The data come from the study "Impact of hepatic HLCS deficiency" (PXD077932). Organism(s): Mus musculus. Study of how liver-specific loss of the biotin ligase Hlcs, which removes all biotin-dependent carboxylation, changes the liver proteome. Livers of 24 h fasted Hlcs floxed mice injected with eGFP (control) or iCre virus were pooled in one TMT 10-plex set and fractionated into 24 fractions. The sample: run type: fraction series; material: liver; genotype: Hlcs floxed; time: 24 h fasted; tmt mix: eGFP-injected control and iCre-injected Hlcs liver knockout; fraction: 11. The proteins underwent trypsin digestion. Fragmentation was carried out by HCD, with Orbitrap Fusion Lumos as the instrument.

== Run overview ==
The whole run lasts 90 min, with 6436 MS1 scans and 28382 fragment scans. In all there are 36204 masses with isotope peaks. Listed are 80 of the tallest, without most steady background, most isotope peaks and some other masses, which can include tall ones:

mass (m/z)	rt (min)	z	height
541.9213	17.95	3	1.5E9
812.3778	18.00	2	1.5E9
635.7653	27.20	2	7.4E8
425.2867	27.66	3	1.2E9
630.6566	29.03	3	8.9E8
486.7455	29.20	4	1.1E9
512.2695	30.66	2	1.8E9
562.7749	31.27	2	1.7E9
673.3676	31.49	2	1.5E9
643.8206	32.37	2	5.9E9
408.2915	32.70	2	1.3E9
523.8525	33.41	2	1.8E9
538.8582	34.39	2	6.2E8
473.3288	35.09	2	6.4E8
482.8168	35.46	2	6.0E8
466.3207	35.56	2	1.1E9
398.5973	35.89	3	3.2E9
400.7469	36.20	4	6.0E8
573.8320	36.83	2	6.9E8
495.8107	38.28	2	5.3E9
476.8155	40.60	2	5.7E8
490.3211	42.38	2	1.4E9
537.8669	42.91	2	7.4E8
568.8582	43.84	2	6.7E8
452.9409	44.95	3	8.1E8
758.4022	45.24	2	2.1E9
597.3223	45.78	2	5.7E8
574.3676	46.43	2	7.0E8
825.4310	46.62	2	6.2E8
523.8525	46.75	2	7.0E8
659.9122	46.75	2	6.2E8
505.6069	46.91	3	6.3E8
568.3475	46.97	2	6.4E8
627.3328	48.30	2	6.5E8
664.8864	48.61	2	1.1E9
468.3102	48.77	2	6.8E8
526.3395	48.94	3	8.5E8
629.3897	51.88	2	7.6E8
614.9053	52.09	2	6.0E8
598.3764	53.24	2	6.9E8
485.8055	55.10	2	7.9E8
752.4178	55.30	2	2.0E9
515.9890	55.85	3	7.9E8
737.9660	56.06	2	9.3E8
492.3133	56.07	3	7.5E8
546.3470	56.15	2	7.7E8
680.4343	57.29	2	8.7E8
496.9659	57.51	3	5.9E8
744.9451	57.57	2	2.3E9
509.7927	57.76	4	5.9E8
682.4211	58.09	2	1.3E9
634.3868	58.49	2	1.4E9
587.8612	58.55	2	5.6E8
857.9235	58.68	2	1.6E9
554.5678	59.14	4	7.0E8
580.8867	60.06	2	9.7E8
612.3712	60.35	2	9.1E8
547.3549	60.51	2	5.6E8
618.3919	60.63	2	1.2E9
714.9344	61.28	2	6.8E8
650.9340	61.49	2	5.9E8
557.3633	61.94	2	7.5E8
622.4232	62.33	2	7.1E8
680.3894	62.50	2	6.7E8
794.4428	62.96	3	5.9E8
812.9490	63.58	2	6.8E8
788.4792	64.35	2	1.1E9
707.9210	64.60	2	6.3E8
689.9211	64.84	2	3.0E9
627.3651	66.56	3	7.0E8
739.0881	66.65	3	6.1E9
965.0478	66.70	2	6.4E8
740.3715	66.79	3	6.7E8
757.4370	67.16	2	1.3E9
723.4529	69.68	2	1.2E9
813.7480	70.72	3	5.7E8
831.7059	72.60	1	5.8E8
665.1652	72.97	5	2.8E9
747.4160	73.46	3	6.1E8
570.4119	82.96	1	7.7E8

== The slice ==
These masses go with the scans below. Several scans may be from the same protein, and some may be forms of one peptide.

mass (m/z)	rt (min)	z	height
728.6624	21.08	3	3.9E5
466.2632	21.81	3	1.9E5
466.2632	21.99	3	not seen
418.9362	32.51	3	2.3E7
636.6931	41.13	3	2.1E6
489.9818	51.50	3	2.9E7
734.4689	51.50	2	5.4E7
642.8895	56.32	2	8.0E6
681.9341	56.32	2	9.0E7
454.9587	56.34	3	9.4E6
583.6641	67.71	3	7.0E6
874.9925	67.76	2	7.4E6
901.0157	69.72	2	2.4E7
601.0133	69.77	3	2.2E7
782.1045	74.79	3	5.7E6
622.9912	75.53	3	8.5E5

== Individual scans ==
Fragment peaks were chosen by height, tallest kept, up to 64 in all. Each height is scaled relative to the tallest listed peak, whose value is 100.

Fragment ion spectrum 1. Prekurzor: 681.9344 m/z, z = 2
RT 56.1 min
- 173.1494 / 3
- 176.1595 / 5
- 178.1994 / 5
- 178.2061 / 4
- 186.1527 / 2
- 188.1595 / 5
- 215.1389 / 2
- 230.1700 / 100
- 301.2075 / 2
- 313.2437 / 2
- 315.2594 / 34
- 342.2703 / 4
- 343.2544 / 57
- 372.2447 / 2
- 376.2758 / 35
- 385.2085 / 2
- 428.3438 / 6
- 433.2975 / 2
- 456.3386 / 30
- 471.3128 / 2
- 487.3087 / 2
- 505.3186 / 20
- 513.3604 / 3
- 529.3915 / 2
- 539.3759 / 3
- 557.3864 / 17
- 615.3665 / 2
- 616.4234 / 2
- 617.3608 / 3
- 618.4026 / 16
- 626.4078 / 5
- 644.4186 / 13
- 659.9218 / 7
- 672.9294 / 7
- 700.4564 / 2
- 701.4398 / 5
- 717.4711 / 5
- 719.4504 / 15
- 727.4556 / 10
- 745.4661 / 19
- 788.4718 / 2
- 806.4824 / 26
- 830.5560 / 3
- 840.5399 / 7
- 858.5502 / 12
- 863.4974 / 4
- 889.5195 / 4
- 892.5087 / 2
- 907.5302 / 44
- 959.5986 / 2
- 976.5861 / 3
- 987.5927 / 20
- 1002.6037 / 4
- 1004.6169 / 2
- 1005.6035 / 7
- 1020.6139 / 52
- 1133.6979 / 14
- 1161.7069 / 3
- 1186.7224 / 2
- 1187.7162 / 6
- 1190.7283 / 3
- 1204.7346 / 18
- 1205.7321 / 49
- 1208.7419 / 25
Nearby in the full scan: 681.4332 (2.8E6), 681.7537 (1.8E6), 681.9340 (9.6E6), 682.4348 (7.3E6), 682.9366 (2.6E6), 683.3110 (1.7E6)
Proposed sequence: [TMT6plex]-IITSTLEK[TMT6plex] (confidence 0.99)
Identified fragments: 215.1389 [internal IT] | 230.1700 [intact tag] | 315.2594 [a1] | 343.2544 [b1] | 376.2758 [y1] | 428.3438 [a2] | 456.3386 [b2] | 487.3087 [y2-H2O] | 505.3186 [y2] | 529.3915 [a3] | 539.3759 [b3-H2O] | 557.3864 [b3] | 616.4234 [a4] | 618.4026 [y3] | 626.4078 [b4-H2O] | 644.4186 [b4] | 672.9294 [prec-H2O^2] | 701.4398 [y4-H2O] | 717.4711 [a5] | 719.4504 [y4] | 727.4556 [b5-H2O] | 745.4661 [b5] | 788.4718 [y5-H2O] | 806.4824 [y5] | 830.5560 [a6] | 840.5399 [b6-H2O] | 858.5502 [b6] | 889.5195 [y6-H2O] | 907.5302 [y6] | 959.5986 [a7] | 987.5927 [b7] | 1002.6037 [y7-H2O] | 1020.6139 [y7]

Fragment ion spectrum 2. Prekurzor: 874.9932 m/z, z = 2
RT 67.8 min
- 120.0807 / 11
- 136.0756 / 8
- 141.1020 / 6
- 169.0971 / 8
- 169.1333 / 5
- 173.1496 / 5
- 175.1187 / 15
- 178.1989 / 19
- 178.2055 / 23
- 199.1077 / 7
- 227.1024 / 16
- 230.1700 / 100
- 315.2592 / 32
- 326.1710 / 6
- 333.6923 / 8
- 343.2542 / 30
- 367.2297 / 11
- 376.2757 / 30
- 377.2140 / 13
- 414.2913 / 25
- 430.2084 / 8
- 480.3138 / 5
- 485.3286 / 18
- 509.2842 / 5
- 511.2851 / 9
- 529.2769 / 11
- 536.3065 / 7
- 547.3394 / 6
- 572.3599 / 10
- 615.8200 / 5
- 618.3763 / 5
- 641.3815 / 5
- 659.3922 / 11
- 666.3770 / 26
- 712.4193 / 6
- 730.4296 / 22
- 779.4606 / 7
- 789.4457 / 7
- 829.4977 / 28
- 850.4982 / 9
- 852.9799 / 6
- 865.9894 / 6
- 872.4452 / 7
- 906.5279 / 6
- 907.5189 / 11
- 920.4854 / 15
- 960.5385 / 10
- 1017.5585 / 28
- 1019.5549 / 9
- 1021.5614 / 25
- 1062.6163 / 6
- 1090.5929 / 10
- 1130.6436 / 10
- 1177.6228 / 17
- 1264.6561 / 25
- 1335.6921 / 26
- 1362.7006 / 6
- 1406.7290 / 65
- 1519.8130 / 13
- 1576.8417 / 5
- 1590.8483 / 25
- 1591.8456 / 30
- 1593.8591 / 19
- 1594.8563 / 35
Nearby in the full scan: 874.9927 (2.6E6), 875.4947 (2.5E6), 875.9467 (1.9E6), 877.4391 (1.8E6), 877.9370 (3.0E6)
Proposed sequence: [TMT6plex]-IAASSAVMGLIETTR (confidence 0.99)
Identified fragments: 175.1187 [y1] | 230.1700 [intact tag] | 315.2592 [a1] | 343.2542 [b1] | 377.2140 [y3] | 414.2913 [b2] | 485.3286 [b3] | 572.3599 [b4] | 641.3815 [b5-H2O] | 659.3922 [b5] | 712.4193 [b6-H2O] | 730.4296 [b6] | 789.4457 [y7] | 829.4977 [b7] | 865.9894 [prec-H2O^2] | 920.4854 [y8] | 960.5385 [b8] | 1017.5585 [b9] | 1019.5549 [y9] | 1090.5929 [y10] | 1130.6436 [b10] | 1177.6228 [y11] | 1264.6561 [y12] | 1335.6921 [y13] | 1406.7290 [y14]

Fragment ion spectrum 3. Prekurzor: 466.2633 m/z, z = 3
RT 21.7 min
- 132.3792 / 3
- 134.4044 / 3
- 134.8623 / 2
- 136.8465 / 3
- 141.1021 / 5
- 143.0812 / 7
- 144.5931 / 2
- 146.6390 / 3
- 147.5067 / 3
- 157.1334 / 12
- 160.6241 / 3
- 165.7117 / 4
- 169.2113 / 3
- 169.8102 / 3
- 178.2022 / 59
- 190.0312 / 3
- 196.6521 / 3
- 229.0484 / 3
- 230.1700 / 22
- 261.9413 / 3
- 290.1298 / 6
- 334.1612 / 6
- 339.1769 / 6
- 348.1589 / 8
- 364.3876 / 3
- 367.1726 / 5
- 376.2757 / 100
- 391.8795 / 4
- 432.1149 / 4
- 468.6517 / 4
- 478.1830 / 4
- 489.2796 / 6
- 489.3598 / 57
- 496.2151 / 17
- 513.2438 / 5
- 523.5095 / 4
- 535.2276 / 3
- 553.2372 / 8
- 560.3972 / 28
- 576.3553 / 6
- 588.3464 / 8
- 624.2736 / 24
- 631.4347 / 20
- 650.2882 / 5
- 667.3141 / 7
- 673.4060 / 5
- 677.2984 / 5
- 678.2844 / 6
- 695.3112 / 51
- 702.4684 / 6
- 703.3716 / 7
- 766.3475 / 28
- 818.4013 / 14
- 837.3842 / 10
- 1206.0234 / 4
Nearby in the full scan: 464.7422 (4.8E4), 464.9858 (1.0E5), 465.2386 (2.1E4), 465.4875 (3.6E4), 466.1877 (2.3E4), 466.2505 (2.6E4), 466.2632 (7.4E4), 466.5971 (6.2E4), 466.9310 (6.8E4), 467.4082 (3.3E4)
Proposed sequence: AASHEQAAAALK[TMT6plex] (confidence 0.99)
Identified fragments: 143.0812 [b2] | 230.1700 [intact tag] | 339.1769 [a4] | 348.1589 [b7^2] | 367.1726 [b4] | 376.2757 [y1] | 489.3598 [y2] | 496.2151 [b5] | 560.3972 [y3] | 624.2736 [b6] | 631.4347 [y4] | 667.3141 [a7] | 677.2984 [b7-H2O] | 678.2844 [b7-NH3] | 695.3112 [b7] | 702.4684 [y5] | 766.3475 [b8] | 837.3842 [b9]

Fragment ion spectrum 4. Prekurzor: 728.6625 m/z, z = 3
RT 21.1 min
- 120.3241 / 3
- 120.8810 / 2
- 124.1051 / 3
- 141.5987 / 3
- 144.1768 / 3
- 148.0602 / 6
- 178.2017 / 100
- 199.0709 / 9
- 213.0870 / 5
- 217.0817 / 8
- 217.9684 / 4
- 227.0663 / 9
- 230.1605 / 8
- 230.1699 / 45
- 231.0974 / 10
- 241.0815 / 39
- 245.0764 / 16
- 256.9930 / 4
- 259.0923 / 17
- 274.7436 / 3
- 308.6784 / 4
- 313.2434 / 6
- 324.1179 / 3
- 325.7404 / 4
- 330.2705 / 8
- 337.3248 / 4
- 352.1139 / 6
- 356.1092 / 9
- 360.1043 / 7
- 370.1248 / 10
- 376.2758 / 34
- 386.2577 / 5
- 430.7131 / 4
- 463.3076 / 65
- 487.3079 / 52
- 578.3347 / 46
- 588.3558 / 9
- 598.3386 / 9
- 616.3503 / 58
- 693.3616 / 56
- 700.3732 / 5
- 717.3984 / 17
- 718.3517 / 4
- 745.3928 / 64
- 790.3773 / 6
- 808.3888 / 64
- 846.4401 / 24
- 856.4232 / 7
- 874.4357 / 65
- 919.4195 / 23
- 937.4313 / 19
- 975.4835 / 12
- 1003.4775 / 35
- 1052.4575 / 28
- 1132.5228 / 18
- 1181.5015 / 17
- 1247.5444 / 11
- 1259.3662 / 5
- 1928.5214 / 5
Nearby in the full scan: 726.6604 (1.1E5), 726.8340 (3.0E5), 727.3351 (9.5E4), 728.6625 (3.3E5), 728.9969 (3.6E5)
Proposed sequence: K[TMT6plex]EEEEEEDEDDDSK[TMT6plex] (confidence 0.98)
Identified fragments: 217.0817 [internal ED-CO] | 227.0663 [internal ED-H2O] | 230.1699 [intact tag] | 231.0974 [internal EE-CO] | 241.0815 [internal EE-H2O] | 245.0764 [internal ED] | 259.0923 [internal EE] | 308.6784 [b3^2] | 330.2705 [a1] | 360.1043 [internal DED] | 376.2758 [y1] | 463.3076 [y2] | 487.3079 [b2] | 578.3347 [y3] | 588.3558 [a3] | 598.3386 [b3-H2O] | 616.3503 [b3] | 693.3616 [y4] | 717.3984 [a4] | 745.3928 [b4] | 790.3773 [y5-H2O] | 808.3888 [y5] | 846.4401 [a5] | 856.4232 [b5-H2O] | 874.4357 [b5] | 919.4195 [y6-H2O] | 937.4313 [y6] | 975.4835 [a6] | 1003.4775 [b6] | 1052.4575 [y7] | 1132.5228 [b7] | 1181.5015 [y8] | 1247.5444 [b8]

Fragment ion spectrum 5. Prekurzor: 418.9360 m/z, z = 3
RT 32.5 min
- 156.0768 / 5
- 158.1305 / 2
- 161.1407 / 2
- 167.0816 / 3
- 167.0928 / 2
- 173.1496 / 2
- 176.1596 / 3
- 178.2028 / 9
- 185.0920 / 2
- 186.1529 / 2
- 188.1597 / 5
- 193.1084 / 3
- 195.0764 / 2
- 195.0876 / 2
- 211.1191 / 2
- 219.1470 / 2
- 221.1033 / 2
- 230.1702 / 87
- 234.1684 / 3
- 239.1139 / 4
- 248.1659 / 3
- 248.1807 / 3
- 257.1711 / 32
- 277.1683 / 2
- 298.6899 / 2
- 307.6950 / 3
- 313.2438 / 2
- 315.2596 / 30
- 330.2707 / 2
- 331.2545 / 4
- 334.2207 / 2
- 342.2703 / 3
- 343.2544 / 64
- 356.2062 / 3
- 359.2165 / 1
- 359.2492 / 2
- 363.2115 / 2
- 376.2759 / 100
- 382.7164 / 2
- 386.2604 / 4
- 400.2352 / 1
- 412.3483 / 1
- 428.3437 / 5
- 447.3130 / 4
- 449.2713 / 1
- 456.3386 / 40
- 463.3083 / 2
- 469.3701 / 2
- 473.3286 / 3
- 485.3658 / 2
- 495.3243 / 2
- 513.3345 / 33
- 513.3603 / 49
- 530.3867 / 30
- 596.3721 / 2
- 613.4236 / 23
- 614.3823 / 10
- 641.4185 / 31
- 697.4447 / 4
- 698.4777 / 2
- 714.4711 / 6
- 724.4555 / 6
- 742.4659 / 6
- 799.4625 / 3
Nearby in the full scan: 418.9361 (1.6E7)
Proposed sequence: [TMT6plex]-ILGQTHK[TMT6plex] (confidence 0.99)
Identified fragments: 211.1191 [internal TH-CO] | 221.1033 [internal TH-H2O] | 230.1702 [intact tag] | 239.1139 [internal TH] | 257.1711 [y2^2] | 298.6899 [y3-H2O^2] | 307.6950 [y3^2] | 315.2596 [a1] | 343.2544 [b1] | 359.2492 [y1-NH3] | 363.2115 [y4-NH3^2] | 376.2759 [y1] | 400.2352 [y5^2] | 428.3437 [a2] | 456.3386 [b2] | 485.3658 [a3] | 495.3243 [y2-H2O] | 513.3345 [y2] | 513.3603 [b3] | 596.3721 [y3-H2O] | 613.4236 [a4] | 614.3823 [y3] | 641.4185 [b4] | 714.4711 [a5] | 724.4555 [b5-H2O] | 742.4659 [b5] | 799.4625 [y5]

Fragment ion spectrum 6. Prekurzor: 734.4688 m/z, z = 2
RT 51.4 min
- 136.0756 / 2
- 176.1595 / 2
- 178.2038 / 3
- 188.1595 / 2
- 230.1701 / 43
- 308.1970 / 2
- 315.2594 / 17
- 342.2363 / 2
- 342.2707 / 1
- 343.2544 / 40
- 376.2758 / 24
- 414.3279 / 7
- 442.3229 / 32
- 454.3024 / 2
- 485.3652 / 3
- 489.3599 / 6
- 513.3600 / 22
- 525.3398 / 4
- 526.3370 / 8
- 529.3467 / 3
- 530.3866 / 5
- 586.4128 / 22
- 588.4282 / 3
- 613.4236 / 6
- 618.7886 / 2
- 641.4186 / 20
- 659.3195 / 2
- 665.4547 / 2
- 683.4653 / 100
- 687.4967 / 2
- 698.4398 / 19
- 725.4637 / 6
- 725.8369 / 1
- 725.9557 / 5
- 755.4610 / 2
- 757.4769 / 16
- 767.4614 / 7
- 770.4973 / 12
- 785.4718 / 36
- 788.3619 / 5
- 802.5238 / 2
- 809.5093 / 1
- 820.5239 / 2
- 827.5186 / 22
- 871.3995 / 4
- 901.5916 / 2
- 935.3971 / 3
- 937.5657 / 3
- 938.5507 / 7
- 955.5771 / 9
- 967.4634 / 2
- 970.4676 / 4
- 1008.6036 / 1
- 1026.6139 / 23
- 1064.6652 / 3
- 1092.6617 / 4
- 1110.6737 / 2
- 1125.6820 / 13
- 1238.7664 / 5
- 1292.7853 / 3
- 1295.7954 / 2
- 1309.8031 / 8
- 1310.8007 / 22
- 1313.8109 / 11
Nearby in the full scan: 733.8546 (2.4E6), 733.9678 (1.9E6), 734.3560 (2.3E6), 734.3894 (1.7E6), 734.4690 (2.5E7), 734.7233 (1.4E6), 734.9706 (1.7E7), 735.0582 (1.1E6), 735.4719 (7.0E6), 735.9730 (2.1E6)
Proposed sequence: [TMT6plex]-LVAQGSPPLK[TMT6plex] (confidence 0.99)
Identified fragments: 230.1701 [intact tag] | 308.1970 [internal PPL] | 315.2594 [a1] | 343.2544 [b1] | 376.2758 [y1] | 414.3279 [a2] | 442.3229 [b2] | 485.3652 [a3] | 489.3599 [y2] | 513.3600 [b3] | 586.4128 [y3] | 613.4236 [a4] | 641.4186 [b4] | 665.4547 [y4-H2O] | 683.4653 [y4] | 698.4398 [b5] | 725.4637 [prec-H2O^2] | 725.9557 [prec-NH3^2] | 757.4769 [a6] | 767.4614 [b6-H2O] | 770.4973 [y5] | 785.4718 [b6] | 809.5093 [y6-H2O] | 827.5186 [y6] | 937.5657 [y7-H2O] | 938.5507 [y7-NH3] | 955.5771 [y7] | 1008.6036 [y8-H2O] | 1026.6139 [y8] | 1064.6652 [a9] | 1092.6617 [b9] | 1125.6820 [y9]
Looks chimeric with: [TMT6plex]-EEGNEM[Oxidation]VHEVDVVIK[TMT6plex], charge 3, m/z 734.39; its peaks: 588.4282 [y3] | 659.3195 [b4] | 687.4967 [y4] | 788.3619 [b5] | 802.5238 [y5] | 901.5916 [y6] | 935.3971 [b6]

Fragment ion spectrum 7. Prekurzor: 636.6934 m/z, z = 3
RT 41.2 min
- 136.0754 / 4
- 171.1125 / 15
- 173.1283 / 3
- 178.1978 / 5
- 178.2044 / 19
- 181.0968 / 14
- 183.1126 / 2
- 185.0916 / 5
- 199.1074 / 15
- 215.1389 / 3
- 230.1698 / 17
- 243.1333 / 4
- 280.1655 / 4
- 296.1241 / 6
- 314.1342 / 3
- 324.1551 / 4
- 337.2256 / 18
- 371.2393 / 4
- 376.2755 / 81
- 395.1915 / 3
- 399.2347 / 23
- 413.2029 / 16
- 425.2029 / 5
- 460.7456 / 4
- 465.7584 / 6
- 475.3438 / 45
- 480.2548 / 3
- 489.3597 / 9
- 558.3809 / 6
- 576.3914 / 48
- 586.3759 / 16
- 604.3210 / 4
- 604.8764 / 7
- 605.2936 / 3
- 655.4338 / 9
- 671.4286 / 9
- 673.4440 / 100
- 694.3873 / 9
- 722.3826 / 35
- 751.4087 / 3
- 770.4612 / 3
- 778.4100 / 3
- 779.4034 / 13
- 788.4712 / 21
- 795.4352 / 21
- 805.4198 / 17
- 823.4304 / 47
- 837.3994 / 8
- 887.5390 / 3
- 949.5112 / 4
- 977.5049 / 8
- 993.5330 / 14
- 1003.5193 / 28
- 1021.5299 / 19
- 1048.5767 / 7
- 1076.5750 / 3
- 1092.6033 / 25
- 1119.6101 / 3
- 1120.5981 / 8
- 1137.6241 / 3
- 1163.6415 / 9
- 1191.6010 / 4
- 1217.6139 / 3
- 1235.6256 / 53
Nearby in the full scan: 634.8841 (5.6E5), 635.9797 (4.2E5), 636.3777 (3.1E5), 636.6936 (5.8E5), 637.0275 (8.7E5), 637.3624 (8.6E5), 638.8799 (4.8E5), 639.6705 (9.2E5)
Proposed sequence: LERPPETPTVDPTVK[TMT6plex] (confidence 0.99)
Identified fragments: 171.1125 [internal TP-CO] | 181.0968 [internal TP-H2O] | 199.1074 [internal TP] | 215.1389 [a2] | 230.1698 [intact tag] | 243.1333 [b2] | 296.1241 [internal DPT-H2O] | 314.1342 [internal DPT] | 324.1551 [internal PPE] | 337.2256 [y4^2] | 371.2393 [a3] | 376.2755 [y1] | 399.2347 [b3] | 413.2029 [internal PTVD] | 425.2029 [internal PPET] | 460.7456 [b8^2] | 475.3438 [y2] | 480.2548 [internal ERPP] | 558.3809 [y3-H2O] | 576.3914 [y3] | 655.4338 [y4-H2O] | 673.4440 [y4] | 694.3873 [a6] | 722.3826 [b6] | 770.4612 [y5-H2O] | 788.4712 [y5] | 795.4352 [a7] | 805.4198 [b7-H2O] | 823.4304 [b7] | 887.5390 [y6] | 993.5330 [a9] | 1003.5193 [b9-H2O] | 1021.5299 [b9] | 1092.6033 [a10] | 1120.5981 [b10] | 1217.6139 [b11-H2O] | 1235.6256 [b11]

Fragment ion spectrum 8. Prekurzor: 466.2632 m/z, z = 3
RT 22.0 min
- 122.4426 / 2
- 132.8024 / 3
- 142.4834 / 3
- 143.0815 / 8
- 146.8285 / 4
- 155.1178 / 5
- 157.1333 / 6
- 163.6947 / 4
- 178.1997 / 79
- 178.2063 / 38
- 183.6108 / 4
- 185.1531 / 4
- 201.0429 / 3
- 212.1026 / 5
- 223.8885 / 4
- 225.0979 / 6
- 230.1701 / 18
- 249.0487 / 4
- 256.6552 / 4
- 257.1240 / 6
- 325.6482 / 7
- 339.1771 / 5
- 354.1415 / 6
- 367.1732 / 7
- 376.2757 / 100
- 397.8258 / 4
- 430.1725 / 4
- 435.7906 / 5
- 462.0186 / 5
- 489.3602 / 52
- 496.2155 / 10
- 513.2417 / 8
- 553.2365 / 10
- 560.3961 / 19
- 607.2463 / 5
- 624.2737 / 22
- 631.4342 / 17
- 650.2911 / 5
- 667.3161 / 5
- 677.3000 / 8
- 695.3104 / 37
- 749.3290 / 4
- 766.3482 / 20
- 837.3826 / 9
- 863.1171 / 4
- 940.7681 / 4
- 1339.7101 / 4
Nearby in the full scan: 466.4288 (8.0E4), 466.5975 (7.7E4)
The same precursor as scan 3 and at about the same time. Shared peaks include scan 3's b6, b7, b8, b9, y1, y2, y3 and y4.
Proposed sequence: AASHEQAAAALK[TMT6plex] (confidence 0.99)
Identified fragments: 143.0815 [b2] | 212.1026 [b3-H2O] | 225.0979 [internal SH] | 230.1701 [intact tag] | 339.1771 [a4] | 354.1415 [internal SHE] | 367.1732 [b4] | 376.2757 [y1] | 489.3602 [y2] | 496.2155 [b5] | 560.3961 [y3] | 607.2463 [b6-NH3] | 624.2737 [b6] | 631.4342 [y4] | 667.3161 [a7] | 677.3000 [b7-H2O] | 695.3104 [b7] | 766.3482 [b8] | 837.3826 [b9]

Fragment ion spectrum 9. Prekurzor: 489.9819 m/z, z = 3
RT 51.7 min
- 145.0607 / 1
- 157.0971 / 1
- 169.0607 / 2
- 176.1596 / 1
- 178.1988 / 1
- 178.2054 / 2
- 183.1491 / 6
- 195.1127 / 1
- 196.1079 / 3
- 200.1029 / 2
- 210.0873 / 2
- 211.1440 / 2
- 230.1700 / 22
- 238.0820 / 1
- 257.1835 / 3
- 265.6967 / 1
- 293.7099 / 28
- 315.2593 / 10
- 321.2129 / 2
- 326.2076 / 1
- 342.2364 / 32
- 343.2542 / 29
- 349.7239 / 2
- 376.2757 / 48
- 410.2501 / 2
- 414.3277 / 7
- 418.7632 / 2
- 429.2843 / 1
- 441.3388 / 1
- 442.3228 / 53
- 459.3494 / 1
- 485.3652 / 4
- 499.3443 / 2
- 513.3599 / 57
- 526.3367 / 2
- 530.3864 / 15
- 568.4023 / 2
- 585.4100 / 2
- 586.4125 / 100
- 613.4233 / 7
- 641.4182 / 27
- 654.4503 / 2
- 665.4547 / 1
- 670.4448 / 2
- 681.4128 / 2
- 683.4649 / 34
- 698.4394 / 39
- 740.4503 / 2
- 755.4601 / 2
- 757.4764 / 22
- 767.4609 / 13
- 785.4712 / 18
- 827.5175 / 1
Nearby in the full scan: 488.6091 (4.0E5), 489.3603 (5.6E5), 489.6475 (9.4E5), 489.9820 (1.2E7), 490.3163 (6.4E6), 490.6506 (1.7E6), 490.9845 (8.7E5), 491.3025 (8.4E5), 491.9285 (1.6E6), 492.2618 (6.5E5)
The same neutral mass as scan 6, in a different charge state and at about the same time. Shared peaks include that scan's b3, b4, b5, b6, y1, y3, y4 and y6.
Proposed sequence: [TMT6plex]-LVAQGSPPLK[TMT6plex] (confidence 0.99)
Identified fragments: 145.0607 [internal GS] | 183.1491 [internal PL-CO] | 195.1127 [internal PP] | 200.1029 [internal AQ] | 211.1440 [internal PL] | 230.1700 [intact tag] | 293.7099 [y3^2] | 315.2593 [a1] | 342.2364 [y4^2] | 343.2542 [b1] | 376.2757 [y1] | 414.3277 [a2] | 442.3228 [b2] | 485.3652 [a3] | 513.3599 [b3] | 568.4023 [y3-H2O] | 586.4125 [y3] | 613.4233 [a4] | 641.4182 [b4] | 665.4547 [y4-H2O] | 670.4448 [a5] | 681.4128 [b5-NH3] | 683.4649 [y4] | 698.4394 [b5] | 757.4764 [a6] | 767.4609 [b6-H2O] | 785.4712 [b6] | 827.5175 [y6]

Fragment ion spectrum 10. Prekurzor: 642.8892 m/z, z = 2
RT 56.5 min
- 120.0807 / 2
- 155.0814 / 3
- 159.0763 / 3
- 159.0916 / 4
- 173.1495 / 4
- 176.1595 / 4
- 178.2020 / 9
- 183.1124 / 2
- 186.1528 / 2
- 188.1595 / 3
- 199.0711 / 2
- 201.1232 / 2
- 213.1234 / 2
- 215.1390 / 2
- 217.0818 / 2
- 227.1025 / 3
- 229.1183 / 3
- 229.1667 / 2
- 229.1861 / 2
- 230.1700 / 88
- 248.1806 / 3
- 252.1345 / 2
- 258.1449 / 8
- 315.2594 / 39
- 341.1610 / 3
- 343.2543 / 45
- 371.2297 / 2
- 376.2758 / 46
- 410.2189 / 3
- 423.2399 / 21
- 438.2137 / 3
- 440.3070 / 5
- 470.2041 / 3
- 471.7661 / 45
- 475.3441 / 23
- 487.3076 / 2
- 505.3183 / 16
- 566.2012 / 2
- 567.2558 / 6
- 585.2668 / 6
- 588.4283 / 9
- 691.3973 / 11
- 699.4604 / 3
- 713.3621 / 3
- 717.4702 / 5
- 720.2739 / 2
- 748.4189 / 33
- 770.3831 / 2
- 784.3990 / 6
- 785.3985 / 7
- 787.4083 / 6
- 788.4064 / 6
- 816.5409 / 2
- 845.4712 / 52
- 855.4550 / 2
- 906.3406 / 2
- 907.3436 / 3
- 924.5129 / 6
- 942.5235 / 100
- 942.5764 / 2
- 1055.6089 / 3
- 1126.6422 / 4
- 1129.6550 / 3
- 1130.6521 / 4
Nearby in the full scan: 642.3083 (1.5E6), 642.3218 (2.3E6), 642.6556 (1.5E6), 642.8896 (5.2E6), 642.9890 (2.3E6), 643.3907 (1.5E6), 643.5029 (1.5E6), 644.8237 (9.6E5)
Proposed sequence: [TMT6plex]-LPPGWEK[TMT6plex] (confidence 0.99)
Identified fragments: 155.0814 [internal PG] | 159.0916 [immonium W] | 230.1700 [intact tag] | 252.1345 [internal PPG] | 315.2594 [a1] | 341.1610 [internal PGW] | 343.2543 [b1] | 376.2758 [y1] | 423.2399 [y5^2] | 438.2137 [internal PPGW] | 440.3070 [b2] | 470.2041 [internal PGWE] | 471.7661 [y6^2] | 487.3076 [y2-H2O] | 505.3183 [y2] | 567.2558 [internal PPGWE] | 691.3973 [y3] | 748.4189 [y4] | 845.4712 [y5] | 924.5129 [y6-H2O] | 942.5235 [y6]

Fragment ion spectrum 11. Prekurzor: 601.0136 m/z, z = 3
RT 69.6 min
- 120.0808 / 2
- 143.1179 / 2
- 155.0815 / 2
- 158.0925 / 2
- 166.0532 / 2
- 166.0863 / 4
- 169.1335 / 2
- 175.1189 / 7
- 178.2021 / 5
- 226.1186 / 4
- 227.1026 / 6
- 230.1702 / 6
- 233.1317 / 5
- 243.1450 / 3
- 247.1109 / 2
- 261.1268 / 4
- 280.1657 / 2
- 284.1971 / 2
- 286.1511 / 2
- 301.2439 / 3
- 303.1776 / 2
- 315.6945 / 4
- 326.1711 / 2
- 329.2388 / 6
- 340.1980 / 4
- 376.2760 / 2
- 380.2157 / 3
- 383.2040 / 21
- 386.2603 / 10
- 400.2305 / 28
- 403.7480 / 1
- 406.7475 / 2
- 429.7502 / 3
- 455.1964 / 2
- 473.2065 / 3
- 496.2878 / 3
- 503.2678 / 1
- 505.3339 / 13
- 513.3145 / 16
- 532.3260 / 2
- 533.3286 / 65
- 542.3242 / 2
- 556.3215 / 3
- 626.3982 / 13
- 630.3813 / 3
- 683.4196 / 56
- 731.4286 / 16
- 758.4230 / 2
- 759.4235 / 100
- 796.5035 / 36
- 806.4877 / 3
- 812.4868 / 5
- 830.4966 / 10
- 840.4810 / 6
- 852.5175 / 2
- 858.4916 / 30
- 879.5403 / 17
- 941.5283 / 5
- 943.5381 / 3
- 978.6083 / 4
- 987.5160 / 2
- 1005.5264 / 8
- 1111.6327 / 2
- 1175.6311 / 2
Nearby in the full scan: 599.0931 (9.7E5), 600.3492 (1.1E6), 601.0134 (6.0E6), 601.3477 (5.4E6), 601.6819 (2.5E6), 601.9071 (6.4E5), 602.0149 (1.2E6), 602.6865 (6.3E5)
Proposed sequence: [TMT6plex]-VGFPEVM[Oxidation]LGILPGAR (confidence 0.99)
Identified fragments: 120.0808 [immonium F] | 155.0815 [internal PG] | 158.0925 [y1-NH3] | 175.1189 [y1] | 226.1186 [internal PGA] | 227.1026 [internal PE] | 230.1702 [intact tag] | 233.1317 [internal M[Oxidation]L-CO] | 247.1109 [internal VM[Oxidation]] | 261.1268 [internal M[Oxidation]L] | 284.1971 [internal LGI] | 286.1511 [y3-NH3] | 301.2439 [a1] | 303.1776 [y3] | 326.1711 [internal PEV] | 329.2388 [b1] | 383.2040 [y4-NH3] | 386.2603 [b2] | 400.2305 [y4] | 473.2065 [internal PEVM[Oxidation]] | 496.2878 [y5-NH3] | 505.3339 [a3] | 513.3145 [y5] | 533.3286 [b3] | 626.3982 [y6] | 630.3813 [b4] | 683.4196 [y7] | 731.4286 [a5] | 759.4235 [b5] | 796.5035 [y8] | 830.4966 [a6] | 840.4810 [b6-H2O] | 858.4916 [b6] | 879.5403 [y9-CH4SO] | 941.5283 [b7-CH4SO] | 943.5381 [y9] | 978.6083 [y10-CH4SO] | 987.5160 [b7-H2O] | 1005.5264 [b7] | 1111.6327 [b9-CH4SO] | 1175.6311 [b9]

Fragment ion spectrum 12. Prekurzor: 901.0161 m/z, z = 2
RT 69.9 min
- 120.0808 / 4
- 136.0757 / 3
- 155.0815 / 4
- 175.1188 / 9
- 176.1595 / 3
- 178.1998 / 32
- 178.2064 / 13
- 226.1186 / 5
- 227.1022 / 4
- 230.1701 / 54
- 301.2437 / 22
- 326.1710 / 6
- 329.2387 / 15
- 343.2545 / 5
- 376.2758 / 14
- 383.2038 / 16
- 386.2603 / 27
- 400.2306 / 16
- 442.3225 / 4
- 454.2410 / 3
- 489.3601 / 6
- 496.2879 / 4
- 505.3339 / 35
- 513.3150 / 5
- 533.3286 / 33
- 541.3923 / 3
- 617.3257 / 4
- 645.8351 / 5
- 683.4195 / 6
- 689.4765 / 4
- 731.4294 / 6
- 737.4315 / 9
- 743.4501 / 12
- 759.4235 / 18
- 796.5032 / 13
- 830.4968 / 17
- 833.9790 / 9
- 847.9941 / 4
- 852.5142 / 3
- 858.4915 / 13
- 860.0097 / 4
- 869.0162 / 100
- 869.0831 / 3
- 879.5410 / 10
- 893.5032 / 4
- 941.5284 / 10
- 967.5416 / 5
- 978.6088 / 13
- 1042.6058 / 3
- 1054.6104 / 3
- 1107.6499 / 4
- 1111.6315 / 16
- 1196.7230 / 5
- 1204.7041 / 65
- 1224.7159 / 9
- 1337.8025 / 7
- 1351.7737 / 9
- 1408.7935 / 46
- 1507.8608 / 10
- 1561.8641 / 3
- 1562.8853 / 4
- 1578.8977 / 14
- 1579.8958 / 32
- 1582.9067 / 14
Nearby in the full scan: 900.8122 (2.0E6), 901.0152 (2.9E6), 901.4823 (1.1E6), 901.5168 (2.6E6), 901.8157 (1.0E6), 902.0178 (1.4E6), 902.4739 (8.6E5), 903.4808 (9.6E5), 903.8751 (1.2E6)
Same neutral mass as scan 11, at another charge and at about the same time. The peaks in common include that scan's b3, b5, b6, y1, y4, y5, y7 and y8.
Proposed sequence: [TMT6plex]-VGFPEVM[Oxidation]LGILPGAR (confidence 0.99)
Identified fragments: 120.0808 [immonium F] | 175.1188 [y1] | 226.1186 [internal PGA] | 230.1701 [intact tag] | 301.2437 [a1] | 326.1710 [internal PEV] | 329.2387 [b1] | 383.2038 [y4-NH3] | 386.2603 [b2] | 400.2306 [y4] | 496.2879 [y5-NH3] | 505.3339 [a3] | 513.3150 [y5] | 533.3286 [b3] | 683.4195 [y7] | 731.4294 [a5] | 759.4235 [b5] | 796.5032 [y8] | 830.4968 [a6] | 858.4915 [b6] | 869.0162 [prec-CH4SO^2] | 879.5410 [y9-CH4SO] | 941.5284 [b7-CH4SO] | 978.6088 [y10-CH4SO] | 1042.6058 [y10] | 1054.6104 [b8-CH4SO] | 1107.6499 [y11-CH4SO] | 1111.6315 [b9-CH4SO] | 1204.7041 [y12-CH4SO] | 1224.7159 [b10-CH4SO] | 1337.8025 [b11-CH4SO] | 1351.7737 [y13-CH4SO] | 1408.7935 [y14-CH4SO]

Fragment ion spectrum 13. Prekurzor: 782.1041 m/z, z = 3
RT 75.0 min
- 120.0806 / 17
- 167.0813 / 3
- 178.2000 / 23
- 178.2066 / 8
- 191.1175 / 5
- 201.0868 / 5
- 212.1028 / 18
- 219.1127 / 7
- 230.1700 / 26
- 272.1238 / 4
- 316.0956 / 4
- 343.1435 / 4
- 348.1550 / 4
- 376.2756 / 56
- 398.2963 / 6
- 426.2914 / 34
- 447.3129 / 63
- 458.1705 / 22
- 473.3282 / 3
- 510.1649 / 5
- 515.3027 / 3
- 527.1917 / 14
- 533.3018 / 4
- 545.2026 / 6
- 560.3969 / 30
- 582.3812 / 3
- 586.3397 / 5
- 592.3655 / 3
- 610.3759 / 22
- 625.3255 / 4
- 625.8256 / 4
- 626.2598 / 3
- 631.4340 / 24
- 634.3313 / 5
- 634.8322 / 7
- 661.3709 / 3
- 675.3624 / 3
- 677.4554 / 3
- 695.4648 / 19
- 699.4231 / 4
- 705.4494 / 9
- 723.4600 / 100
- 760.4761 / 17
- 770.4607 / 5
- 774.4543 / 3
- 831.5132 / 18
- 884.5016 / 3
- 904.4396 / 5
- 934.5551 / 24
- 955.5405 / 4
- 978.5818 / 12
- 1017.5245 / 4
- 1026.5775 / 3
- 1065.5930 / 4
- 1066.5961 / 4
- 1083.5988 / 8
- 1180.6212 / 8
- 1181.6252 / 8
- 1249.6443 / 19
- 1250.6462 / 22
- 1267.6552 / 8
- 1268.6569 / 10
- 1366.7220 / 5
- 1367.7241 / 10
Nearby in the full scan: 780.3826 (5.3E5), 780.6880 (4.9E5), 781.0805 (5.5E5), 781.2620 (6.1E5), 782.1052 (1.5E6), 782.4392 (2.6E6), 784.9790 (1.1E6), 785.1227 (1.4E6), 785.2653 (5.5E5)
Proposed sequence: [TMT6plex]-PVPSLPNMDSVFAEAIAK[TMT6plex] (confidence 0.99)
Identified fragments: 120.0806 [immonium F] | 191.1175 [internal FA-CO] | 201.0868 [internal AE] | 212.1028 [internal PN] | 219.1127 [internal FA] | 230.1700 [intact tag] | 272.1238 [internal AEA] | 343.1435 [internal PNM] | 348.1550 [internal FAE] | 376.2756 [y1] | 398.2963 [a2] | 426.2914 [b2] | 447.3129 [y2] | 458.1705 [internal PNMD] | 545.2026 [internal PNMDS] | 560.3969 [y3] | 582.3812 [a4] | 592.3655 [b4-H2O] | 610.3759 [b4] | 631.4340 [y4] | 695.4648 [a5] | 705.4494 [b5-H2O] | 723.4600 [b5] | 760.4761 [y5] | 831.5132 [y6] | 934.5551 [b7] | 978.5818 [y7] | 1065.5930 [b8] | 1066.5961 [b8 isotope] | 1180.6212 [b9] | 1181.6252 [b9 isotope] | 1249.6443 [b10-H2O] | 1250.6462 [b10-H2O isotope] | 1267.6552 [b10] | 1268.6569 [b10 isotope] | 1366.7220 [b11]

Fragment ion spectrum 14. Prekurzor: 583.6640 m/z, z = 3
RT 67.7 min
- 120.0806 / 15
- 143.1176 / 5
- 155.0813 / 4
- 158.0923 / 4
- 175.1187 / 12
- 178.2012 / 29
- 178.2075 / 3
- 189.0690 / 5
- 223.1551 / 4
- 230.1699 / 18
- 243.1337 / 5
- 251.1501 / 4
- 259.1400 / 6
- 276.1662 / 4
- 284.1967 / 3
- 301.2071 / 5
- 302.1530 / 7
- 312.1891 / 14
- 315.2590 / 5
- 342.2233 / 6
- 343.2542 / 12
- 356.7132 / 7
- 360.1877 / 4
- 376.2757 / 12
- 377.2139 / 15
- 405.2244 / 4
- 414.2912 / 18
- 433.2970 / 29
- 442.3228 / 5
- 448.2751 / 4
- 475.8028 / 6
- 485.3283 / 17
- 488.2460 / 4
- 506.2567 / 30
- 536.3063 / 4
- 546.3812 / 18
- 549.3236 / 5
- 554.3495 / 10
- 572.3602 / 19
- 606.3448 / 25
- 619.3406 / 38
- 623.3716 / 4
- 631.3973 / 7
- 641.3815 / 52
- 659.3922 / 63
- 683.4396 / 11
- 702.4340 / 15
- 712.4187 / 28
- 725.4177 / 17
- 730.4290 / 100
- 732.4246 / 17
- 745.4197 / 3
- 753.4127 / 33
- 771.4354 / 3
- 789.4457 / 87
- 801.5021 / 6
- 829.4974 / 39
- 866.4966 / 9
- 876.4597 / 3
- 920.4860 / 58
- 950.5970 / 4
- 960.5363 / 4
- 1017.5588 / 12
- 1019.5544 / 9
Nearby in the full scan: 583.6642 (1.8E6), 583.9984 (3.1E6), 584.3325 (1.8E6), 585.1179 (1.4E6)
The same neutral mass as scan 2, in a different charge state and at about the same time. Recurring here: scan 2's b7, b8, b9, y1, y3, y7, y8 and y9.
Proposed sequence: [TMT6plex]-IAASSAVMGLIETTR (confidence 0.99)
Identified fragments: 158.0923 [y1-NH3] | 175.1187 [y1] | 189.0690 [internal MG] | 230.1699 [intact tag] | 243.1337 [internal IE] | 259.1400 [y2-NH3] | 276.1662 [y2] | 284.1967 [internal GLI] | 302.1530 [internal AVM] | 315.2590 [a1] | 343.2542 [b1] | 360.1877 [y3-NH3] | 377.2139 [y3] | 414.2912 [b2] | 485.3283 [b3] | 488.2460 [y4-H2O] | 506.2567 [y4] | 554.3495 [b4-H2O] | 572.3602 [b4] | 619.3406 [y5] | 631.3973 [a5] | 641.3815 [b5-H2O] | 659.3922 [b5] | 702.4340 [a6] | 712.4187 [b6-H2O] | 730.4290 [b6] | 732.4246 [y6] | 771.4354 [y7-H2O] | 789.4457 [y7] | 801.5021 [a7] | 829.4974 [b7] | 920.4860 [y8] | 960.5363 [b8] | 1017.5588 [b9] | 1019.5544 [y9]

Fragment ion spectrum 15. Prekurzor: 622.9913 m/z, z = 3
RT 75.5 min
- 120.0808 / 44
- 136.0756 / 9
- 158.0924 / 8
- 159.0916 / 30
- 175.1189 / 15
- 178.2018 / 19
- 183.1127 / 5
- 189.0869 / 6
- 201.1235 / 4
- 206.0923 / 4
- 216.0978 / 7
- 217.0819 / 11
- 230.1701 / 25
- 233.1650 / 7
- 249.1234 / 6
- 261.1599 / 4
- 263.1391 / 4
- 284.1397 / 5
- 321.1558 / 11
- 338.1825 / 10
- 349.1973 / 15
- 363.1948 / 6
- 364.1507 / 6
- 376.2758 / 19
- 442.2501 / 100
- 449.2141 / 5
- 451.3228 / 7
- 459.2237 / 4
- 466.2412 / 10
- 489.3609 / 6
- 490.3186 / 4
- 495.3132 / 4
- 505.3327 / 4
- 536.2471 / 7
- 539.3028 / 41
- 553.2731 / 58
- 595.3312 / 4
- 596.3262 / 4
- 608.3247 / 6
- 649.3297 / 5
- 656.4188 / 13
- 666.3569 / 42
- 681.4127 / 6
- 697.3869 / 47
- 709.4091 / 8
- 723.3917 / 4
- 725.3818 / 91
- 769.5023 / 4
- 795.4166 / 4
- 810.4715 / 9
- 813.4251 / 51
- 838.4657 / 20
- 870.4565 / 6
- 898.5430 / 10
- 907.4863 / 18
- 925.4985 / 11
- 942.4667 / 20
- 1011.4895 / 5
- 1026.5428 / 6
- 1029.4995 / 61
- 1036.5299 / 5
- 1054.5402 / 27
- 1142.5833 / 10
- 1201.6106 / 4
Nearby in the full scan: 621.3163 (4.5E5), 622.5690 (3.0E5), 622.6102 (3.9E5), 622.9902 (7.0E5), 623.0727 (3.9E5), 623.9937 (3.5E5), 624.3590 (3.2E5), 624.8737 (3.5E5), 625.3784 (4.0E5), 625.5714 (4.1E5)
Proposed sequence: [TMT6plex]-PDPWLSEFLSQYR (confidence 0.99)
Identified fragments: 120.0808 [immonium F] | 136.0756 [immonium Y] | 158.0924 [y1-NH3] | 159.0916 [immonium W] | 175.1189 [y1] | 183.1127 [internal LS-H2O] | 189.0869 [internal SE-CO] | 201.1235 [internal LS] | 216.0978 [internal SQ] | 217.0819 [internal SE] | 230.1701 [intact tag] | 233.1650 [internal FL-CO] | 261.1599 [internal FL] | 284.1397 [internal PW] | 321.1558 [y2-NH3] | 338.1825 [y2] | 364.1507 [internal SEF] | 442.2501 [b2] | 449.2141 [y3-NH3] | 466.2412 [y3] | 536.2471 [y4-NH3] | 539.3028 [b3] | 553.2731 [y4] | 649.3297 [y5-NH3] | 666.3569 [y5] | 697.3869 [a4] | 725.3818 [b4] | 795.4166 [y6-H2O] | 810.4715 [a5] | 813.4251 [y6] | 838.4657 [b5] | 907.4863 [b6-H2O] | 925.4985 [b6] | 942.4667 [y7] | 1011.4895 [y8-H2O] | 1026.5428 [a7] | 1029.4995 [y8] | 1036.5299 [b7-H2O] | 1054.5402 [b7] | 1142.5833 [y9] | 1201.6106 [b8]

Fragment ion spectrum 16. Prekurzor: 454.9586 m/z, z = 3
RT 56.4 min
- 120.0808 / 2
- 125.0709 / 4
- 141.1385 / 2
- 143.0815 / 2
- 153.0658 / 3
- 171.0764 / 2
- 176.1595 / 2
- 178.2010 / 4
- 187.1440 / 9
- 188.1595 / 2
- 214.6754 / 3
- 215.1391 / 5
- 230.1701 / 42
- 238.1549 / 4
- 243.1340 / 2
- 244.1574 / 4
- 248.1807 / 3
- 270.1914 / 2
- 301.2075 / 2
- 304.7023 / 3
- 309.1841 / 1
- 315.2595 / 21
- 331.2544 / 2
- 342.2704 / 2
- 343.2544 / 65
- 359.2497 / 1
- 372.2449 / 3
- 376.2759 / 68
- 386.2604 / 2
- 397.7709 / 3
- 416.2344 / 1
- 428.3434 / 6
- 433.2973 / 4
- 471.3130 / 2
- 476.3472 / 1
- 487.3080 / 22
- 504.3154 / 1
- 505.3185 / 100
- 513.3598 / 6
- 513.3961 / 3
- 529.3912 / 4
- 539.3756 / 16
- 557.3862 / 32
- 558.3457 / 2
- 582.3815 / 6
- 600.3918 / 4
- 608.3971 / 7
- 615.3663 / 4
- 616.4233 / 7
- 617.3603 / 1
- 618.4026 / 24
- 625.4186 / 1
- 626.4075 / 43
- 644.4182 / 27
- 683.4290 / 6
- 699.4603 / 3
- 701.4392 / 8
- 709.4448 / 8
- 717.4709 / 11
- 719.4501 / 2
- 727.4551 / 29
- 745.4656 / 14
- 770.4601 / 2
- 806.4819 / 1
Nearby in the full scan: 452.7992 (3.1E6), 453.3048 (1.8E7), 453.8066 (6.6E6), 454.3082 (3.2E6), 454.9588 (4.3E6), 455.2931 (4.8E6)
The same neutral mass as scan 1, at another charge and at about the same time. Recurring here: scan 1's b3, b4, b5, y1, y2, y3, y4 and y5.
Proposed sequence: [TMT6plex]-IITSTLEK[TMT6plex] (confidence 0.99)
Identified fragments: 187.1440 [internal IT-CO] | 215.1391 [internal IT] | 230.1701 [intact tag] | 243.1340 [internal LE] | 244.1574 [y2-H2O^2] | 315.2595 [a1] | 343.2544 [b1] | 359.2497 [y1-NH3] | 376.2759 [y1] | 428.3434 [a2] | 487.3080 [y2-H2O] | 505.3185 [y2] | 529.3912 [a3] | 539.3756 [b3-H2O] | 557.3862 [b3] | 600.3918 [y3-H2O] | 616.4233 [a4] | 618.4026 [y3] | 626.4075 [b4-H2O] | 644.4182 [b4] | 701.4392 [y4-H2O] | 717.4709 [a5] | 719.4501 [y4] | 727.4551 [b5-H2O] | 745.4656 [b5] | 806.4819 [y5]

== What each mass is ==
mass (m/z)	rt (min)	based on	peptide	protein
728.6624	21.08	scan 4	K[TMT6plex]EEEEEEDEDDDSK[TMT6plex]	Chd4
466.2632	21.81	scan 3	AASHEQAAAALK[TMT6plex]	Dlg1
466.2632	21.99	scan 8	AASHEQAAAALK[TMT6plex]	Dlg1
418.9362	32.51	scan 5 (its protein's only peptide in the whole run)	[TMT6plex]-ILGQTHK[TMT6plex]	G6pc1 (rests on one peptide)
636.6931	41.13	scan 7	LERPPETPTVDPTVK[TMT6plex]	Chd4
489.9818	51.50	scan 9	[TMT6plex]-LVAQGSPPLK[TMT6plex]	Ehhadh
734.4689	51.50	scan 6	[TMT6plex]-LVAQGSPPLK[TMT6plex]	Ehhadh
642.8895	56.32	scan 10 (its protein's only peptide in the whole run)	[TMT6plex]-LPPGWEK[TMT6plex]	Pin1 (or a close relative) (rests on one peptide)
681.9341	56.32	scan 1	[TMT6plex]-IITSTLEK[TMT6plex]	Ehhadh
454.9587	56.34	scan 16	[TMT6plex]-IITSTLEK[TMT6plex]	Ehhadh
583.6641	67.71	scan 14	[TMT6plex]-IAASSAVMGLIETTR	Echdc2
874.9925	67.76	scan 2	[TMT6plex]-IAASSAVMGLIETTR	Echdc2
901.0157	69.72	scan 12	[TMT6plex]-VGFPEVM[Oxidation]LGILPGAR	Ehhadh
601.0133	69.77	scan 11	[TMT6plex]-VGFPEVM[Oxidation]LGILPGAR	Ehhadh
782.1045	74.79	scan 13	[TMT6plex]-PVPSLPNMDSVFAEAIAK[TMT6plex]	Ehhadh
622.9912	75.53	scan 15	[TMT6plex]-PDPWLSEFLSQYR	Ehhadh

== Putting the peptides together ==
- Scans 1, 6, 9, 11, 12, 13, 15 and 16: 5 peptides of Peroxisomal bifunctional enzyme (Ehhadh, Q9DBM2). These scans cover residues 118-132, 200-217, 337-344, 587-599 and 696-705 of its 718 residues.
- Scans 4 and 7: 2 peptides of Chromodomain-helicase-DNA-binding protein 4 (Chd4, Q6PDQ2). These scans cover residues 126-139 and 690-704 of its 1915 residues.